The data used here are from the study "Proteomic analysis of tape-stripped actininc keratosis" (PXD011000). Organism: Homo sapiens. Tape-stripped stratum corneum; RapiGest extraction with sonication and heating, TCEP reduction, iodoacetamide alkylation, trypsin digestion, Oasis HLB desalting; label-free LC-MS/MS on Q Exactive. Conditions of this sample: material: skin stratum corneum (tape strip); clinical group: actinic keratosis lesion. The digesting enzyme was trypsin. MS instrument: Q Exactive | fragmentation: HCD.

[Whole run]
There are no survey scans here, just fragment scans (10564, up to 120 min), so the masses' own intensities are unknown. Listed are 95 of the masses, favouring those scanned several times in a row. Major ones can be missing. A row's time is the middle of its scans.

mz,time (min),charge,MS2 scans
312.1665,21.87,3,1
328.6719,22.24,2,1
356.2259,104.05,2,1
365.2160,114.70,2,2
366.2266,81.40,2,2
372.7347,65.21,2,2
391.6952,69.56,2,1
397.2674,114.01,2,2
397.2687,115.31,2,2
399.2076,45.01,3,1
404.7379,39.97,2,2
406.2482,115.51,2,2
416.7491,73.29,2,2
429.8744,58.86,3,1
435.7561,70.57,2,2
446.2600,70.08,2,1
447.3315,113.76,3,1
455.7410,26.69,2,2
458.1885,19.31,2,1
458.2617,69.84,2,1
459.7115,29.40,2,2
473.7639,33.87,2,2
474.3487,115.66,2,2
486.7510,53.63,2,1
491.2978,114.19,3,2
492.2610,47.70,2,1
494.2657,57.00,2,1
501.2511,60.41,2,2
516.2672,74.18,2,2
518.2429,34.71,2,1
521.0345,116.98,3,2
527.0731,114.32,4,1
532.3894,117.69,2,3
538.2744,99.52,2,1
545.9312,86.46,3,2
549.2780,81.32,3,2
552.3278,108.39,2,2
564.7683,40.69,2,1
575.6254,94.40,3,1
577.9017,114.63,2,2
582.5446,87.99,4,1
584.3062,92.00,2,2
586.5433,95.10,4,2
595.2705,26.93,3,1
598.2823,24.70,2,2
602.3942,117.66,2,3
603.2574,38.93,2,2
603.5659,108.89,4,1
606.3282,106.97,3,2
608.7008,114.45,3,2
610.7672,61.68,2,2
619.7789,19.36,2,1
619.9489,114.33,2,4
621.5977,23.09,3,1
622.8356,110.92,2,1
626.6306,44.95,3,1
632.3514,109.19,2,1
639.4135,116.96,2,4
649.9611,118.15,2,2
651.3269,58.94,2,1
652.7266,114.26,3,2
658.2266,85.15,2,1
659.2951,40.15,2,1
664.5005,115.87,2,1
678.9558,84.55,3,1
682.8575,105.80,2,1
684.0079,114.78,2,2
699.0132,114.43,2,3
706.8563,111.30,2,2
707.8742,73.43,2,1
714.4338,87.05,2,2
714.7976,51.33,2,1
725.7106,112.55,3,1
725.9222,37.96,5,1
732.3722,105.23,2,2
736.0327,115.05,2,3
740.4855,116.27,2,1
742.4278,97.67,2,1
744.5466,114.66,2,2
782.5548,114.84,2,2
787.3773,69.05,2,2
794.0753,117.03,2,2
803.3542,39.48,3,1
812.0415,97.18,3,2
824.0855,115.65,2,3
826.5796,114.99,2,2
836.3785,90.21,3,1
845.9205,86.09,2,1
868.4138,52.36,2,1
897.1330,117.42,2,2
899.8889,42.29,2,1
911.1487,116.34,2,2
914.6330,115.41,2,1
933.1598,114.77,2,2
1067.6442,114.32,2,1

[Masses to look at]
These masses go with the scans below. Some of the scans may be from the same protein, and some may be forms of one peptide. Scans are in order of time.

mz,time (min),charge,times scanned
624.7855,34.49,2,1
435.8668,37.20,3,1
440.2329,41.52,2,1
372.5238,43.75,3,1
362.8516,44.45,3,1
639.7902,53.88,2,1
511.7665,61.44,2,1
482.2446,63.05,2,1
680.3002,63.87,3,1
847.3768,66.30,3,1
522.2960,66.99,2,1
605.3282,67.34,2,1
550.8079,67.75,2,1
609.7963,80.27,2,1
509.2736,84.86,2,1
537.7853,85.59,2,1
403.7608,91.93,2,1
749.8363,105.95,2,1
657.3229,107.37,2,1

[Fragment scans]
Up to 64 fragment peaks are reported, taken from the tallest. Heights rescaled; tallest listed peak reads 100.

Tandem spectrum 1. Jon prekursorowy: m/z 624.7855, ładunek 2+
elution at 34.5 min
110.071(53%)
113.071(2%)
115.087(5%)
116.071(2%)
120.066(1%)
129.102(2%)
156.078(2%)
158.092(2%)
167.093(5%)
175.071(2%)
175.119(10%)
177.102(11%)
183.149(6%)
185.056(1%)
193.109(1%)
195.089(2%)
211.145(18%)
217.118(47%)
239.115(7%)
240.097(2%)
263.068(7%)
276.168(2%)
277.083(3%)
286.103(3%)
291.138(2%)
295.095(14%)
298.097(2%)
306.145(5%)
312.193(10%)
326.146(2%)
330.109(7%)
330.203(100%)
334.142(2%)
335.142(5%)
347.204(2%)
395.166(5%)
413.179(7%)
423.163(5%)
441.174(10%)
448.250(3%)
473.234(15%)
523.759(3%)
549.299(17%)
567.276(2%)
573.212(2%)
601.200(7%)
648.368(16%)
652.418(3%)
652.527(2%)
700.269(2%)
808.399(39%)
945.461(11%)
Peak annotations:
175.119	y1
276.168	y2
347.204	y3
448.250	y4
549.299	y5
648.368	y6
808.399	y7
945.461	y8
473.234	y8++
523.759	y9++
567.276	y10++
441.174	b4
601.200	b5
700.269	b6
158.092	y1-NH3
185.056	b2-H2O
286.103	b3-H2O
423.163	b4-H2O
175.071	a2
413.179	a4
573.212	a5
239.115	int. TH
298.097	int. HC(+57.02)
326.146	int. STH
110.071	H immonium
Best match: DSTHC(+57.02)VTTATR
How sure: confident, 99%

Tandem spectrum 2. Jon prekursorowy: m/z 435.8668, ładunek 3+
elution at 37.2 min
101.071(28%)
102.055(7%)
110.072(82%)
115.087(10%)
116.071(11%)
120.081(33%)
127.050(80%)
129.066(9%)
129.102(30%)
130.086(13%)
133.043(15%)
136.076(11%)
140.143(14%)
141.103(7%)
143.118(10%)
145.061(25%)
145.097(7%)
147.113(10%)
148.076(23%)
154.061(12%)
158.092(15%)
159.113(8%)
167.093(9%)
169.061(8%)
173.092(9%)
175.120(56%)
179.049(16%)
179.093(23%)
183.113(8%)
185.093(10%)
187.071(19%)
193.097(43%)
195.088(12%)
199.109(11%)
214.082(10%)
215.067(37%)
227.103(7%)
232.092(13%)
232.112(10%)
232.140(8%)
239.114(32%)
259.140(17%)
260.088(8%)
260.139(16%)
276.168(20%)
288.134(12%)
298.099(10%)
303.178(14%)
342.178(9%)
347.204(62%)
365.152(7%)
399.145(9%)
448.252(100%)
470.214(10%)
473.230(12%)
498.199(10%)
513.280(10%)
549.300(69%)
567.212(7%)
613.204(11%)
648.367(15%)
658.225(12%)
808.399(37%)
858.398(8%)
Against scan 1, this peptide measures about 57.02 Da heavier. Shared peaks include scan 1's y1, y2, y3, y4, y5, y6, y7 and y8++. Moved by the same mass: scan 1's b4 to 498.199, b5 to 658.225.
Peak annotations:
175.120	y1
276.168	y2
347.204	y3
448.252	y4
549.300	y5
648.367	y6
808.399	y7
473.230	y8++
260.088	b2
498.199	b4
658.225	b5
158.092	y1-NH3
259.140	y2-NH3
145.061	a1
232.092	a2
145.097	int. TA-CO
173.092	int. TA
239.114	int. TH
298.099	int. HC(+57.02)
399.145	int. THC(+57.02)
110.072	H immonium
133.043	C(cam) immonium
Best match: (+57.02)-DSTHC(+57.02)VTTATR
How sure: leaning, 70%

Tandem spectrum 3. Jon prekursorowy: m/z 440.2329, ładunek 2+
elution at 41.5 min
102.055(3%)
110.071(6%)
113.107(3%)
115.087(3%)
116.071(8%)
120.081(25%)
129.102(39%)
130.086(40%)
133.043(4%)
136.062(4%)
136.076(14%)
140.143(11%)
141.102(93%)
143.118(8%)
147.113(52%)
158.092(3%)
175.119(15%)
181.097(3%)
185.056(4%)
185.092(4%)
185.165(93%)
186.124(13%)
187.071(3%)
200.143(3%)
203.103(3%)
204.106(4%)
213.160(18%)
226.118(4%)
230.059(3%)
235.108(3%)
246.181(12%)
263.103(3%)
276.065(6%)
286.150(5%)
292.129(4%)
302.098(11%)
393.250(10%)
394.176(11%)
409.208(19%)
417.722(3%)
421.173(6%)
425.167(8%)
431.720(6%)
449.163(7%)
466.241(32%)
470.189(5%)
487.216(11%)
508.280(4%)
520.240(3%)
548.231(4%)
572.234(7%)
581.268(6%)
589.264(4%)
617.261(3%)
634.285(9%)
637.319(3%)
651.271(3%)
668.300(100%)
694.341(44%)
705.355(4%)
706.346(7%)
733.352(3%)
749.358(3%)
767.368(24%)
Peak annotations:
147.113	y1
246.181	y2
393.250	y3
508.280	y4
637.319	y5
694.341	y6
186.124	b1
487.216	b4
634.285	b5
733.352	b6
129.102	y1-H2O
130.086	y1-NH3
226.118	b2-NH3
470.189	b4-NH3
235.108	b4-H2O++
617.261	b5-NH3
705.355	a6
431.720	p-NH3++
302.098	int. GED
102.055	E immonium
120.081	F immonium
Best match: (+57.02)-KGEDFVK
How sure: leaning, 75%
Also possible: K(+57.02)GEDFVK (doubtful, 10%)
These differ only in where the modification sits.

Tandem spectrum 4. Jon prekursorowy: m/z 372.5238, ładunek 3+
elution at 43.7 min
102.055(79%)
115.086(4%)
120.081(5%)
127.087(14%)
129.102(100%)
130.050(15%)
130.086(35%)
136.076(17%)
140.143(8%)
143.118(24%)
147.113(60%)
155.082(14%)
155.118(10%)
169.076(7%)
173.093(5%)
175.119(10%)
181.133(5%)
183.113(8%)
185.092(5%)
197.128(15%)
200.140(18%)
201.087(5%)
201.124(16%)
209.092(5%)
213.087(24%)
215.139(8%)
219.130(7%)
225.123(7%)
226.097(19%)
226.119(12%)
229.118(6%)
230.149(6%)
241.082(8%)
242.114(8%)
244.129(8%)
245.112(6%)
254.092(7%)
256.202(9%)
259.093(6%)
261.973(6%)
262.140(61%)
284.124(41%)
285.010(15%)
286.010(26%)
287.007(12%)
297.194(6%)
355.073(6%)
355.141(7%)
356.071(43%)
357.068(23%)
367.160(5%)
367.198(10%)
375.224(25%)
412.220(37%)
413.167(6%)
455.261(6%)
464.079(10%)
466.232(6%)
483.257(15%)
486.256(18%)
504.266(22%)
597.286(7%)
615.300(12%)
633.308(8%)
Peak annotations:
147.113	y1
262.140	y2
375.224	y3
504.266	y4
633.308	y5
200.140	b2
297.194	b3
412.220	b4
483.257	b5
129.102	y1-H2O
130.086	y1-NH3
244.129	y2-H2O
245.112	y2-NH3
486.256	y4-H2O
615.300	y5-H2O
183.113	b2-NH3
466.232	b5-NH3
455.261	a5
284.124	int. APD
413.167	int. PDAE
102.055	E immonium
Best match: KAPDAEELDK
How sure: confident, 99%

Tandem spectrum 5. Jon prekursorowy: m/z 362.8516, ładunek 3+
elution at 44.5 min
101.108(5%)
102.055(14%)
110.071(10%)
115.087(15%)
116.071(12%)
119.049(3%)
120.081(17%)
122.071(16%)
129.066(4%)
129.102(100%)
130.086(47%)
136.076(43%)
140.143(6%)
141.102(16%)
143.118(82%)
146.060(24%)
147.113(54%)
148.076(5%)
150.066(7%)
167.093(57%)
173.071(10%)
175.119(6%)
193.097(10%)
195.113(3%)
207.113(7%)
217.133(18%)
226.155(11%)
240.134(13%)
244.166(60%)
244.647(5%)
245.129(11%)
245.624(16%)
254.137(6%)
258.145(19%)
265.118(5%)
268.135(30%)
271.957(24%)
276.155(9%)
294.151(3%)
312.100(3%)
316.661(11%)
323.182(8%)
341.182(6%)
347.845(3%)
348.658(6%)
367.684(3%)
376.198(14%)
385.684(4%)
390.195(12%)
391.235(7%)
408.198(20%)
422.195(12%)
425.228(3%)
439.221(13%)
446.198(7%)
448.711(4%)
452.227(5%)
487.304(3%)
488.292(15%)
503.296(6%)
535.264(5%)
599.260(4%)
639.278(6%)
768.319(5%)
Peak annotations:
147.113	y1
244.166	y2
391.235	y3
488.292	y4
244.647	y4++
323.182	b2
452.227	b3
599.260	b4
348.658	b5++
422.195	b6++
129.102	y1-H2O
130.086	y1-NH3
226.155	y2-H2O
535.264	b4-CH4SO
167.093	a1
101.108	K immonium
102.055	E immonium
110.071	H immonium
120.081	F immonium
Best match: (+57.02)-HKEM(+15.99)PFPK
How sure: tentative, 50%
Also possible: H(+57.02)KEM(+15.99)PFPK (doubtful, 20%)
These differ only in where the modification sits.

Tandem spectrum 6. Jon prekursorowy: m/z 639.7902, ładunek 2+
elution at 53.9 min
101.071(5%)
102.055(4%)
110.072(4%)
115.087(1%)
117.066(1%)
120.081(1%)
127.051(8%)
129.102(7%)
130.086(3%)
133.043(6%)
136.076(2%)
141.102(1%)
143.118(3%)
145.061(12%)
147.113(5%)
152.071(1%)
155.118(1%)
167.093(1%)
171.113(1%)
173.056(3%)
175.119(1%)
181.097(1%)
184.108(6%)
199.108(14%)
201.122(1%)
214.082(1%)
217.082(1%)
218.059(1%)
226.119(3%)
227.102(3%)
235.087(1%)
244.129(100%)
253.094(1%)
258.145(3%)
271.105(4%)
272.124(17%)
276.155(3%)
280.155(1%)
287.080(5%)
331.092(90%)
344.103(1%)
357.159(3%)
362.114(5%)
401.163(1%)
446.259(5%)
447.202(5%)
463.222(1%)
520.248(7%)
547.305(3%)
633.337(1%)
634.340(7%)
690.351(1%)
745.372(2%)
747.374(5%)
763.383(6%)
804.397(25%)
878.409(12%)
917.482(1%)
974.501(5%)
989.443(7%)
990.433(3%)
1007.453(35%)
Peak annotations:
147.113	y1
276.155	y2
446.259	y4
547.305	y5
634.340	y6
763.383	y7
878.409	y8
1007.453	y9
173.056	b1
272.124	b2
401.163	b3
129.102	y1-H2O
130.086	y1-NH3
258.145	y2-H2O
745.372	y7-H2O
989.443	y9-H2O
990.433	y9-NH3
145.061	a1
244.129	a2
143.118	int. GL-CO
171.113	int. GL
217.082	int. ES
102.055	E immonium
Best match: (+57.02)-DVEDESTGLEK
How sure: leaning, 75%
Also possible: D(+57.02)VEDESTGLEK (doubtful, 10%)
These differ only in where the modification sits.

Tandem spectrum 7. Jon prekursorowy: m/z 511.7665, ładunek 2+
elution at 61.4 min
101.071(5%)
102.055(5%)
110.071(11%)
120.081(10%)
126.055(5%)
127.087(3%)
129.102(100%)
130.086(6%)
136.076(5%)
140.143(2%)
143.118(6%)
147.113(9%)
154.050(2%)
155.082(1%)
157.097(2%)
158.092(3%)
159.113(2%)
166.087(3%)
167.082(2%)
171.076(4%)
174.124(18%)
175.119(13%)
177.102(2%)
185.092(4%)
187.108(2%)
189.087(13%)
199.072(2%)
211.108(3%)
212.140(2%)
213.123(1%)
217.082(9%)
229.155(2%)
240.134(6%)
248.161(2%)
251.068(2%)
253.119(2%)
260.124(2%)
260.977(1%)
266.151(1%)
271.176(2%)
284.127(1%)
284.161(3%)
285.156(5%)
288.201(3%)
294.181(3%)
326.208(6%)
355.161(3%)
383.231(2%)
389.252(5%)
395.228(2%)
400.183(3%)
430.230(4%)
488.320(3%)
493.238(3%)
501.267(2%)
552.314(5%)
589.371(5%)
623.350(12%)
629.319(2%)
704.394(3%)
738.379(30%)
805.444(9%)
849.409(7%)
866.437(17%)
Peak annotations:
175.119	y1
288.201	y2
389.252	y3
552.314	y4
623.350	y5
738.379	y6
866.437	y7
157.097	b1
285.156	b2
400.183	b3
158.092	y1-NH3
271.176	y2-NH3
849.409	y7-NH3
129.102	a1
101.071	Q immonium
136.076	Y immonium
Best match: (+57.02)-VQDAYTLR
How sure: fairly confident, 90%

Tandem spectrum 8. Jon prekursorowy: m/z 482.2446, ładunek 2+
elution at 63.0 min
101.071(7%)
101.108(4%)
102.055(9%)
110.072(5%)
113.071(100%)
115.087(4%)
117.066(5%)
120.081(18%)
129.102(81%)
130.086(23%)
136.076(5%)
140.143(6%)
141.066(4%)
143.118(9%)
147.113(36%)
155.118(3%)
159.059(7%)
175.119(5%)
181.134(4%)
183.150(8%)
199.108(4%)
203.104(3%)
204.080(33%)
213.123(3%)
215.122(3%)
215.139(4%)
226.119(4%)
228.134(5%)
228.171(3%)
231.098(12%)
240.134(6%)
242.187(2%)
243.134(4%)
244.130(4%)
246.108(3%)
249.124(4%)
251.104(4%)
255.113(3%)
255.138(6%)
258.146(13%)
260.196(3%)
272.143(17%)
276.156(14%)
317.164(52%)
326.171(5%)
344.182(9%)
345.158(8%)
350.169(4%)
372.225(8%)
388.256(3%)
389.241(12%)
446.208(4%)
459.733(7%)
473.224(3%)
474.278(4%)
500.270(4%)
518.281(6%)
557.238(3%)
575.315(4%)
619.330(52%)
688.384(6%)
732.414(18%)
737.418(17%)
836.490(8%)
Peak annotations:
147.113	y1
276.156	y2
389.241	y3
518.281	y4
317.164	b2
446.208	b3
129.102	y1-H2O
130.086	y1-NH3
258.146	y2-H2O
500.270	y4-H2O
557.238	b4-H2O
101.108	K immonium
102.055	E immonium
Best match: (+57.02)-KMEELEK
How sure: tentative, 55%
Also possible: KM(+57.02)EELEK (doubtful, 10%)
These differ only in where the modification sits.

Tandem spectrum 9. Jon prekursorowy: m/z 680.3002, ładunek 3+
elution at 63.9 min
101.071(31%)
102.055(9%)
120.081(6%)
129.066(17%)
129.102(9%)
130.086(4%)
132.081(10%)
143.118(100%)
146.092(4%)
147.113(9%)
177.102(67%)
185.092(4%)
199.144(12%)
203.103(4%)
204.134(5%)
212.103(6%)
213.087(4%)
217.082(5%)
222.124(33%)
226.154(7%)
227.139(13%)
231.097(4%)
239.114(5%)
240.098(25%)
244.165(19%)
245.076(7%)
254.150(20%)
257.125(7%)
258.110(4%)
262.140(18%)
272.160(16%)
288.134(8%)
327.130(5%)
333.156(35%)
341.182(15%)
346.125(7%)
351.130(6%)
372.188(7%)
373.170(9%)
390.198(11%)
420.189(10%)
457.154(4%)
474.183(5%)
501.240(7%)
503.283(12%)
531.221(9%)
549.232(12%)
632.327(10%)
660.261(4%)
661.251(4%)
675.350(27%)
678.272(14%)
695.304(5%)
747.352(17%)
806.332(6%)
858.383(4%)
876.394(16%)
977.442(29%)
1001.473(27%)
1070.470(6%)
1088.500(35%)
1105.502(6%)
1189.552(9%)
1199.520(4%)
Peak annotations:
147.113	y1
262.140	y2
390.198	y3
503.283	y4
632.327	y5
747.352	y6
876.394	y7
977.442	y8
1105.502	y9
333.156	b2
420.189	b3
549.232	b4
678.272	b5
806.332	b6
129.102	y1-H2O
130.086	y1-NH3
372.188	y3-H2O
373.170	y3-NH3
858.383	y7-H2O
531.221	b4-H2O
660.261	b5-H2O
661.251	b5-NH3
177.102	a1
346.125	int. SEE
474.183	int. QSEE
101.071	Q immonium
102.055	E immonium
120.081	F immonium
Best match: (+57.02)-FQSEEQQQTEDELQDK
How sure: leaning, 70%

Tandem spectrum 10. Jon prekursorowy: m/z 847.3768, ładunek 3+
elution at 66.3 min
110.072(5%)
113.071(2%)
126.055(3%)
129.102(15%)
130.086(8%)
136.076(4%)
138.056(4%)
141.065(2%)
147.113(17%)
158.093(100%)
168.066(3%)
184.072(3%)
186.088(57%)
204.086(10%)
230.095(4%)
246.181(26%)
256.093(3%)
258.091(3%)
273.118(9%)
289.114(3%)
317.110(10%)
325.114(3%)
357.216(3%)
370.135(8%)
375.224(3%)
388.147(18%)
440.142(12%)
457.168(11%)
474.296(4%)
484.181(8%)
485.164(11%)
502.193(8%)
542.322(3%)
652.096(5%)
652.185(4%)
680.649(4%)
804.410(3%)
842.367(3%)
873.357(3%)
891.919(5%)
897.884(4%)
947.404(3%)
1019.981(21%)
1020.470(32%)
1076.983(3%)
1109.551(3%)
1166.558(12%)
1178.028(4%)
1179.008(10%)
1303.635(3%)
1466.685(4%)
Peak annotations:
147.113	y1
246.181	y2
375.224	y3
474.296	y4
804.410	y7
1109.551	y10
1166.558	y11
1303.635	y12
1466.685	y13
1019.981	y18++
1076.983	y19++
1178.028	y21++
186.088	b2
273.118	b3
388.147	b4
502.193	b5
129.102	y1-H2O
130.086	y1-NH3
357.216	y3-H2O
370.135	b4-H2O
484.181	b5-H2O
485.164	b5-NH3
158.093	a2
230.095	int. PC(+57.02)-CO
258.091	int. PC(+57.02)
317.110	int. SDN
110.072	H immonium
136.076	Y immonium
Best match: (+57.02)-GASDNPC(+57.02)SEVYHGPHANSEVEVK
How sure: leaning, 70%

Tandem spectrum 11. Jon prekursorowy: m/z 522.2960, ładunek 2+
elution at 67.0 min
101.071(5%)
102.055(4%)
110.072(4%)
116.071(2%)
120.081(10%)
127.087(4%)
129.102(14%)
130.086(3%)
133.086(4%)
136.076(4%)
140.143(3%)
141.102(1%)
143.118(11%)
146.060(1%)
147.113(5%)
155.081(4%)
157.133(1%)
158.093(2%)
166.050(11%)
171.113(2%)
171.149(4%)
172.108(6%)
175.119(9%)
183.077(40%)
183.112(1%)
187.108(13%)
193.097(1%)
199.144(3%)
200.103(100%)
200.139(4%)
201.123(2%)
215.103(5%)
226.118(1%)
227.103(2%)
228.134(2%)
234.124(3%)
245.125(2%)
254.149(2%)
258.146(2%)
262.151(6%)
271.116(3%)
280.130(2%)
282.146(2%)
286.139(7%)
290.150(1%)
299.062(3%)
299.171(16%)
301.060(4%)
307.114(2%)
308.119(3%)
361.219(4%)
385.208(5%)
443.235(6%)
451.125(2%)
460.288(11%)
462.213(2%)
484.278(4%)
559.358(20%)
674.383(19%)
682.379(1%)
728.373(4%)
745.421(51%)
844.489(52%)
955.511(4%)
Peak annotations:
175.119	y1
262.151	y2
361.219	y3
460.288	y4
559.358	y5
674.383	y6
745.421	y7
844.489	y8
200.103	b2
299.171	b3
158.093	y1-NH3
245.125	y2-NH3
183.077	b2-NH3
282.146	b3-NH3
172.108	a2
143.118	int. VA-CO
171.113	int. VA
171.149	int. VV-CO
187.108	int. VS
199.144	int. VV
200.139	int. QV-CO
215.103	int. DV
228.134	int. QV
286.139	int. VAD
385.208	int. VADV
101.071	Q immonium
Best match: AQVADVVVSR
How sure: confident, 99%

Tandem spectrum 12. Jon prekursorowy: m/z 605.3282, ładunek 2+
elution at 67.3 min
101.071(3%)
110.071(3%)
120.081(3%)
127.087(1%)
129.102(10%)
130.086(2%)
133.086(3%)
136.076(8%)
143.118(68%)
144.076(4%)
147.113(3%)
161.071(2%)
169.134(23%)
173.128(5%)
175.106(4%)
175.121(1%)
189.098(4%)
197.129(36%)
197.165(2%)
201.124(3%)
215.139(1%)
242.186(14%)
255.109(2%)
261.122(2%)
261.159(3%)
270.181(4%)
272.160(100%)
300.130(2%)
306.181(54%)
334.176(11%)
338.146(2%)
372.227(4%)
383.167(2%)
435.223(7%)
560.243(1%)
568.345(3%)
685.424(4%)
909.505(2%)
Peak annotations: nothing assigned
Best match: none found

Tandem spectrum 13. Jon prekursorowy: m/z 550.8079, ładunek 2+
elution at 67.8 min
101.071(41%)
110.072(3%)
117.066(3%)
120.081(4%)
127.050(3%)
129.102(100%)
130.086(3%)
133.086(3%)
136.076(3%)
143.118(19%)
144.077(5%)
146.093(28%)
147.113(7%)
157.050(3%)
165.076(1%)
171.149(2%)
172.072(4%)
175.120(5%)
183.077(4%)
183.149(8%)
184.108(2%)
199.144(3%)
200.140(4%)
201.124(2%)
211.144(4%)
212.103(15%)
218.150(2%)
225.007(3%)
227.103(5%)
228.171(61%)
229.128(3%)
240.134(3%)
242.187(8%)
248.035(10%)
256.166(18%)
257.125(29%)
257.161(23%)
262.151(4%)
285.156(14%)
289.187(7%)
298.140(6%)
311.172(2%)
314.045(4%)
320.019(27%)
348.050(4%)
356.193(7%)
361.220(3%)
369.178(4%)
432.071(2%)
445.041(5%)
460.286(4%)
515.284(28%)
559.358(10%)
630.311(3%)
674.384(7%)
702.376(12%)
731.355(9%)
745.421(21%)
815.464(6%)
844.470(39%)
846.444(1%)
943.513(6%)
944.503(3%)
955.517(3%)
Against scan 11, the neutral mass is about 57.02 Da heavier. The peaks in common include scan 11's y1, y2, y3, y4, y5, y6 and y7. Moved by the same mass: that scan's b2 to 257.125, b3 to 356.193.
Peak annotations:
175.120	y1
262.151	y2
361.220	y3
460.286	y4
559.358	y5
674.384	y6
745.421	y7
257.125	b2
356.193	b3
955.517	y9-NH3
101.071	a1
229.128	a2
Best match: (+57.02)-AQVADVVVSR
How sure: leaning, 75%

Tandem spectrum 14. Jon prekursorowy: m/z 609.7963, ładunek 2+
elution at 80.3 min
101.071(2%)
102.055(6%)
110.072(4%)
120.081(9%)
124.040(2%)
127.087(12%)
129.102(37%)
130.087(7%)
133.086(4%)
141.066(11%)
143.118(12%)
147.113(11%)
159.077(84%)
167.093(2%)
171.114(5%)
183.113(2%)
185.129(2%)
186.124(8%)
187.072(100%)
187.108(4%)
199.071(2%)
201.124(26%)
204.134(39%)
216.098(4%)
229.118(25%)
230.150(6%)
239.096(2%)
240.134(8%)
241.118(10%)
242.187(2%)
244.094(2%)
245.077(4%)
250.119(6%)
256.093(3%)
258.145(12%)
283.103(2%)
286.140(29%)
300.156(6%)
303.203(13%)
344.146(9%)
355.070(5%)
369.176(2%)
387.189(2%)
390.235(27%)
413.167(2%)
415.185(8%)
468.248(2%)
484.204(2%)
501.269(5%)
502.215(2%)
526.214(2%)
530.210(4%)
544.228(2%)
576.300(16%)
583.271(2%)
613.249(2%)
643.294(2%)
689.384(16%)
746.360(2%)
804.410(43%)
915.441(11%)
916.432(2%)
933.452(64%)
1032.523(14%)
Peak annotations:
147.113	y1
204.134	y2
303.203	y3
390.235	y4
576.300	y5
689.384	y6
804.410	y7
933.452	y8
1032.523	y9
187.072	b2
286.140	b3
415.185	b4
530.210	b5
643.294	b6
129.102	y1-H2O
130.087	y1-NH3
186.124	y2-H2O
187.108	y2-NH3
915.441	y8-H2O
916.432	y8-NH3
159.077	a2
258.145	a3
387.189	a4
502.215	a5
143.118	int. AV-CO
171.114	int. AV
201.124	int. VE-CO
229.118	int. VE
245.077	int. ED
300.156	int. LE(+57.02)
344.146	int. VED
544.228	int. EDLE(+57.02)
102.055	E immonium
Best match: DAVEDLE(+57.02)SVGK
How sure: fairly confident, 90%

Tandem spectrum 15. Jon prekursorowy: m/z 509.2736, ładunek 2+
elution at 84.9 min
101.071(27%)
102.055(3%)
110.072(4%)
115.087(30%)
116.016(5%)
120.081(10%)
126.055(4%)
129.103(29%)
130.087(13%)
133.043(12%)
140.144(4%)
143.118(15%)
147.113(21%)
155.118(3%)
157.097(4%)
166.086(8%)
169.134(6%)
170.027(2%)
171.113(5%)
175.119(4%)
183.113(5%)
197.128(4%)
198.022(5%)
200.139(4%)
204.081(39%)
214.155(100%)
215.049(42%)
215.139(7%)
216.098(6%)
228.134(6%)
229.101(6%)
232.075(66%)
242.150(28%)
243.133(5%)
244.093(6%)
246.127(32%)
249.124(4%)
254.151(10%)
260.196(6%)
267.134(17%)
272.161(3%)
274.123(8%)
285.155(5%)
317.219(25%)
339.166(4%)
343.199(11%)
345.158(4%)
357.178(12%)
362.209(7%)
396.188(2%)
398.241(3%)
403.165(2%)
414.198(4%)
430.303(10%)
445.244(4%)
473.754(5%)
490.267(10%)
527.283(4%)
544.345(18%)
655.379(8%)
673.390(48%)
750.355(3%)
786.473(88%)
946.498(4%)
Peak annotations:
147.113	y1
260.196	y2
317.219	y3
430.303	y4
544.345	y5
673.390	y6
786.473	y7
946.498	y8
473.754	y8++
232.075	b2
345.158	b3
129.103	y1-H2O
130.087	y1-NH3
655.379	y6-H2O
204.081	a2
285.155	int. NLG
339.166	int. LEN-H2O
357.178	int. LEN
398.241	int. NLGL
403.165	int. C(+57.02)LE
414.198	int. ENLG
102.055	E immonium
133.043	C(cam) immonium
Best match: AC(+57.02)LENLGLK
How sure: confident, 99%

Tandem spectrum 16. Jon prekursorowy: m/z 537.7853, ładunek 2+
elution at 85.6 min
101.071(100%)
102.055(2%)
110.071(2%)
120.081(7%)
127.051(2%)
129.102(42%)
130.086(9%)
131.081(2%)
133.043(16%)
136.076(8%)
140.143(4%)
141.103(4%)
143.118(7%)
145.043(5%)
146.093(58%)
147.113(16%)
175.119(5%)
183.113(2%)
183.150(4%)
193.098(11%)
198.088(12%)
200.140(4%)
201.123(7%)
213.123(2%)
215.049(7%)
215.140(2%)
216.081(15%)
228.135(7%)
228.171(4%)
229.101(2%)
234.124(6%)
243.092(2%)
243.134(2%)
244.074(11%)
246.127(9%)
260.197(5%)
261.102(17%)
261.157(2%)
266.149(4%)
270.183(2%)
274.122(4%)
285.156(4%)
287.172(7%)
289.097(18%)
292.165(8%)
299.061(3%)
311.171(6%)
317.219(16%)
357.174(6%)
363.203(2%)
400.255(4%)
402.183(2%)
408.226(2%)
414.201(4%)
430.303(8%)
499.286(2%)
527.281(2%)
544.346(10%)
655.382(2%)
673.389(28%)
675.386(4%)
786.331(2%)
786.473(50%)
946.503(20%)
Against scan 15, the neutral mass is about 57.02 Da heavier. Shared peaks include that scan's y1, y2, y3, y4, y5, y6, y7 and y8. Moved by the same mass: that scan's b2 to 289.097, b3 to 402.183.
Peak annotations:
147.113	y1
260.197	y2
317.219	y3
430.303	y4
544.346	y5
673.389	y6
786.473	y7
946.503	y8
289.097	b2
402.183	b3
129.102	y1-H2O
130.086	y1-NH3
655.382	y6-H2O
101.071	a1
261.102	a2
200.140	int. NL-CO
215.140	int. LE-CO
228.135	int. NL
243.134	int. LE
246.127	int. C(+57.02)L-CO
274.122	int. C(+57.02)L
285.156	int. NLG
414.201	int. ENLG
102.055	E immonium
133.043	C(cam) immonium
Best match: (+57.02)-AC(+57.02)LENLGLK
How sure: fairly confident, 90%

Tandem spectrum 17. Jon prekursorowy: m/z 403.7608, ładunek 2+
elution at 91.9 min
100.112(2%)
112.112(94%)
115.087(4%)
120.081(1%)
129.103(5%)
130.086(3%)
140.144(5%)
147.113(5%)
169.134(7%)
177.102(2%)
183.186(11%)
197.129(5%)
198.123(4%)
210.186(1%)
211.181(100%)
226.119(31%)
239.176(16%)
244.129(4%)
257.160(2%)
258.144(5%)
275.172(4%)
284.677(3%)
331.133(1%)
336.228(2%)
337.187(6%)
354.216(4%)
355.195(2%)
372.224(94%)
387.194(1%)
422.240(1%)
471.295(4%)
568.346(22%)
Peak annotations:
147.113	y1
275.172	y2
372.224	y3
471.295	y4
568.346	y5
284.677	y5++
239.176	b2
336.228	b3
129.103	y1-H2O
130.086	y1-NH3
257.160	y2-H2O
258.144	y2-NH3
354.216	y3-H2O
355.195	y3-NH3
211.181	a2
169.134	int. PV-CO
197.129	int. PV
198.123	int. PQ-CO
226.119	int. PQ
422.240	int. PVPQ
Best match: (+26.02)-VLPVPQK
How sure: fairly confident, 90%

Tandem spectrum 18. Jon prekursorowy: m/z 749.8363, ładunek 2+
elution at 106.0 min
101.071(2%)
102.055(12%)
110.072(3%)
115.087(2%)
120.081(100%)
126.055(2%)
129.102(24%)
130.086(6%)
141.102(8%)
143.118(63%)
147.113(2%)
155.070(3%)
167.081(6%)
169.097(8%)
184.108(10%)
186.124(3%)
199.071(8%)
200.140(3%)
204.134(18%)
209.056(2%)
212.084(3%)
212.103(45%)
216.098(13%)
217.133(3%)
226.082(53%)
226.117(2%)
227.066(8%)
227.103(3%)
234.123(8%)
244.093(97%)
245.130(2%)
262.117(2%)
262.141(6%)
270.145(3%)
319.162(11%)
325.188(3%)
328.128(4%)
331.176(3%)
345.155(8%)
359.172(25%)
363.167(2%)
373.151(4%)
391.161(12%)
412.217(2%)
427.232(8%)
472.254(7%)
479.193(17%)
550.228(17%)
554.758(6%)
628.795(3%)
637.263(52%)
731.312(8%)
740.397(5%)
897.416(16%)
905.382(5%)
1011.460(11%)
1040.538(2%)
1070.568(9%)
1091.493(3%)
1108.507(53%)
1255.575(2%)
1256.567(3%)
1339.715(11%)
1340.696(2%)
Peak annotations:
147.113	y1
319.162	y2
479.193	y3
550.228	y4
637.263	y5
897.416	y7
1011.460	y8
1108.507	y9
554.758	y9++
1255.575	y10
244.093	b2
391.161	b3
129.102	y1-H2O
130.086	y1-NH3
1091.493	y9-NH3
226.082	b2-H2O
227.066	b2-NH3
373.151	b3-H2O
731.312	b6-H2O
102.055	a1
216.098	a2
363.167	a3
184.108	int. PN-CO
212.103	int. PN
217.133	int. FP-CO
234.123	int. NF-CO
245.130	int. FP
262.117	int. NF
359.172	int. NFP
472.254	int. PNFL
120.081	F immonium
1256.567	y10 M+1
Best match: ENFPNFLSAC(+57.02)D(+57.02)K
How sure: leaning, 75%

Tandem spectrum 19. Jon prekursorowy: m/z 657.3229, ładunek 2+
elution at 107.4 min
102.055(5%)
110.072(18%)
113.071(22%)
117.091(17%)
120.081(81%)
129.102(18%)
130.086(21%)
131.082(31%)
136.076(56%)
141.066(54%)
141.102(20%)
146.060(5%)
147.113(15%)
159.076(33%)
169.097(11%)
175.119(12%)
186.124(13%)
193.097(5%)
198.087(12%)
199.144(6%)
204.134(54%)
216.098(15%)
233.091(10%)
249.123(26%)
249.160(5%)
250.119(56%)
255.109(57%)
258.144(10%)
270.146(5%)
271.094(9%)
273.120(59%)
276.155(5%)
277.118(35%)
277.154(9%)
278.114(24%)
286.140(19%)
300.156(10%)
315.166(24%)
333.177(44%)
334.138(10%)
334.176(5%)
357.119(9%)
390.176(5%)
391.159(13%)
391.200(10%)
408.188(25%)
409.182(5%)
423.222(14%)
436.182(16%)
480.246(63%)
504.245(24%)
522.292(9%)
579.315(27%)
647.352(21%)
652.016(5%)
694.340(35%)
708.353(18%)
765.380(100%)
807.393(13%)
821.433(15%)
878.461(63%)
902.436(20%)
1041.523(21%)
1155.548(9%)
Peak annotations:
147.113	y1
333.177	y2
480.246	y3
579.315	y4
694.340	y5
765.380	y6
878.461	y7
1041.523	y8
159.076	b2
273.120	b3
436.182	b4
129.102	y1-H2O
130.086	y1-NH3
315.166	y2-H2O
141.066	b2-H2O
255.109	b3-H2O
131.082	a2
408.188	a4
198.087	int. TN-H2O
216.098	int. TN
249.160	int. YL-CO
250.119	int. NY-CO
277.154	int. YL
278.114	int. NY
286.140	int. ADV
300.156	int. LAD
334.138	int. FE(+57.02)
391.200	int. NYL
120.081	F immonium
136.076	Y immonium
Best match: GTNYLADVFE(+57.02)K
How sure: leaning, 70%

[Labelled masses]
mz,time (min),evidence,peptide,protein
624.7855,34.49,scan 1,DSTHC(+57.02)VTTATR,SLURP2 (or a close relative)
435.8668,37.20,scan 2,(+57.02)-DSTHC(+57.02)VTTATR (uncertain),"SLURP2 (or a close relative), if the peptide is right"
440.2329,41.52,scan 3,(+57.02)-KGEDFVK (site uncertain),MDH2
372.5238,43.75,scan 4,KAPDAEELDK,CPA4
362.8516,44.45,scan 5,(+57.02)-HKEM(+15.99)PFPK (uncertain),"CSN2 of Bos taurus, a contaminant, if the peptide is right"
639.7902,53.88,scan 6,(+57.02)-DVEDESTGLEK (site uncertain),SERPINB5
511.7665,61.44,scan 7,(+57.02)-VQDAYTLR,HAL
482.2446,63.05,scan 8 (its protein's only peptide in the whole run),(+57.02)-KMEELEK (uncertain),"POLR3G, if the peptide is right (rests on one peptide)"
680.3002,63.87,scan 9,(+57.02)-FQSEEQQQTEDELQDK (uncertain),"CSN2 of Bos taurus, a contaminant, if the peptide is right"
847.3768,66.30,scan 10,(+57.02)-GASDNPC(+57.02)SEVYHGPHANSEVEVK (uncertain),"CPA4, if the peptide is right"
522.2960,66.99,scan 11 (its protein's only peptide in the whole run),AQVADVVVSR,FASN (rests on one peptide)
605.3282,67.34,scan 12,unlabelled,-
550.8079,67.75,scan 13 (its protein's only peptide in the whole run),(+57.02)-AQVADVVVSR (uncertain),"FASN, if the peptide is right (rests on one peptide)"
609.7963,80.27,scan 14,DAVEDLE(+57.02)SVGK,DCD
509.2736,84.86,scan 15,AC(+57.02)LENLGLK,SERPINB5
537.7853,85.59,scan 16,(+57.02)-AC(+57.02)LENLGLK,SERPINB5
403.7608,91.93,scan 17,(+26.02)-VLPVPQK,"CSN2 of Bos taurus, a contaminant"
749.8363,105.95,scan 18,ENFPNFLSAC(+57.02)D(+57.02)K (uncertain),"S100A7 (or a close relative), if the peptide is right"
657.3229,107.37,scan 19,GTNYLADVFE(+57.02)K (uncertain),"S100A7, if the peptide is right"

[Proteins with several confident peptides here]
- Scans 6, 15 and 16: 2 peptides of Serpin B5 (SERPINB5, P36952). These scans cover residues 235-245 and 286-294 of its 375 residues.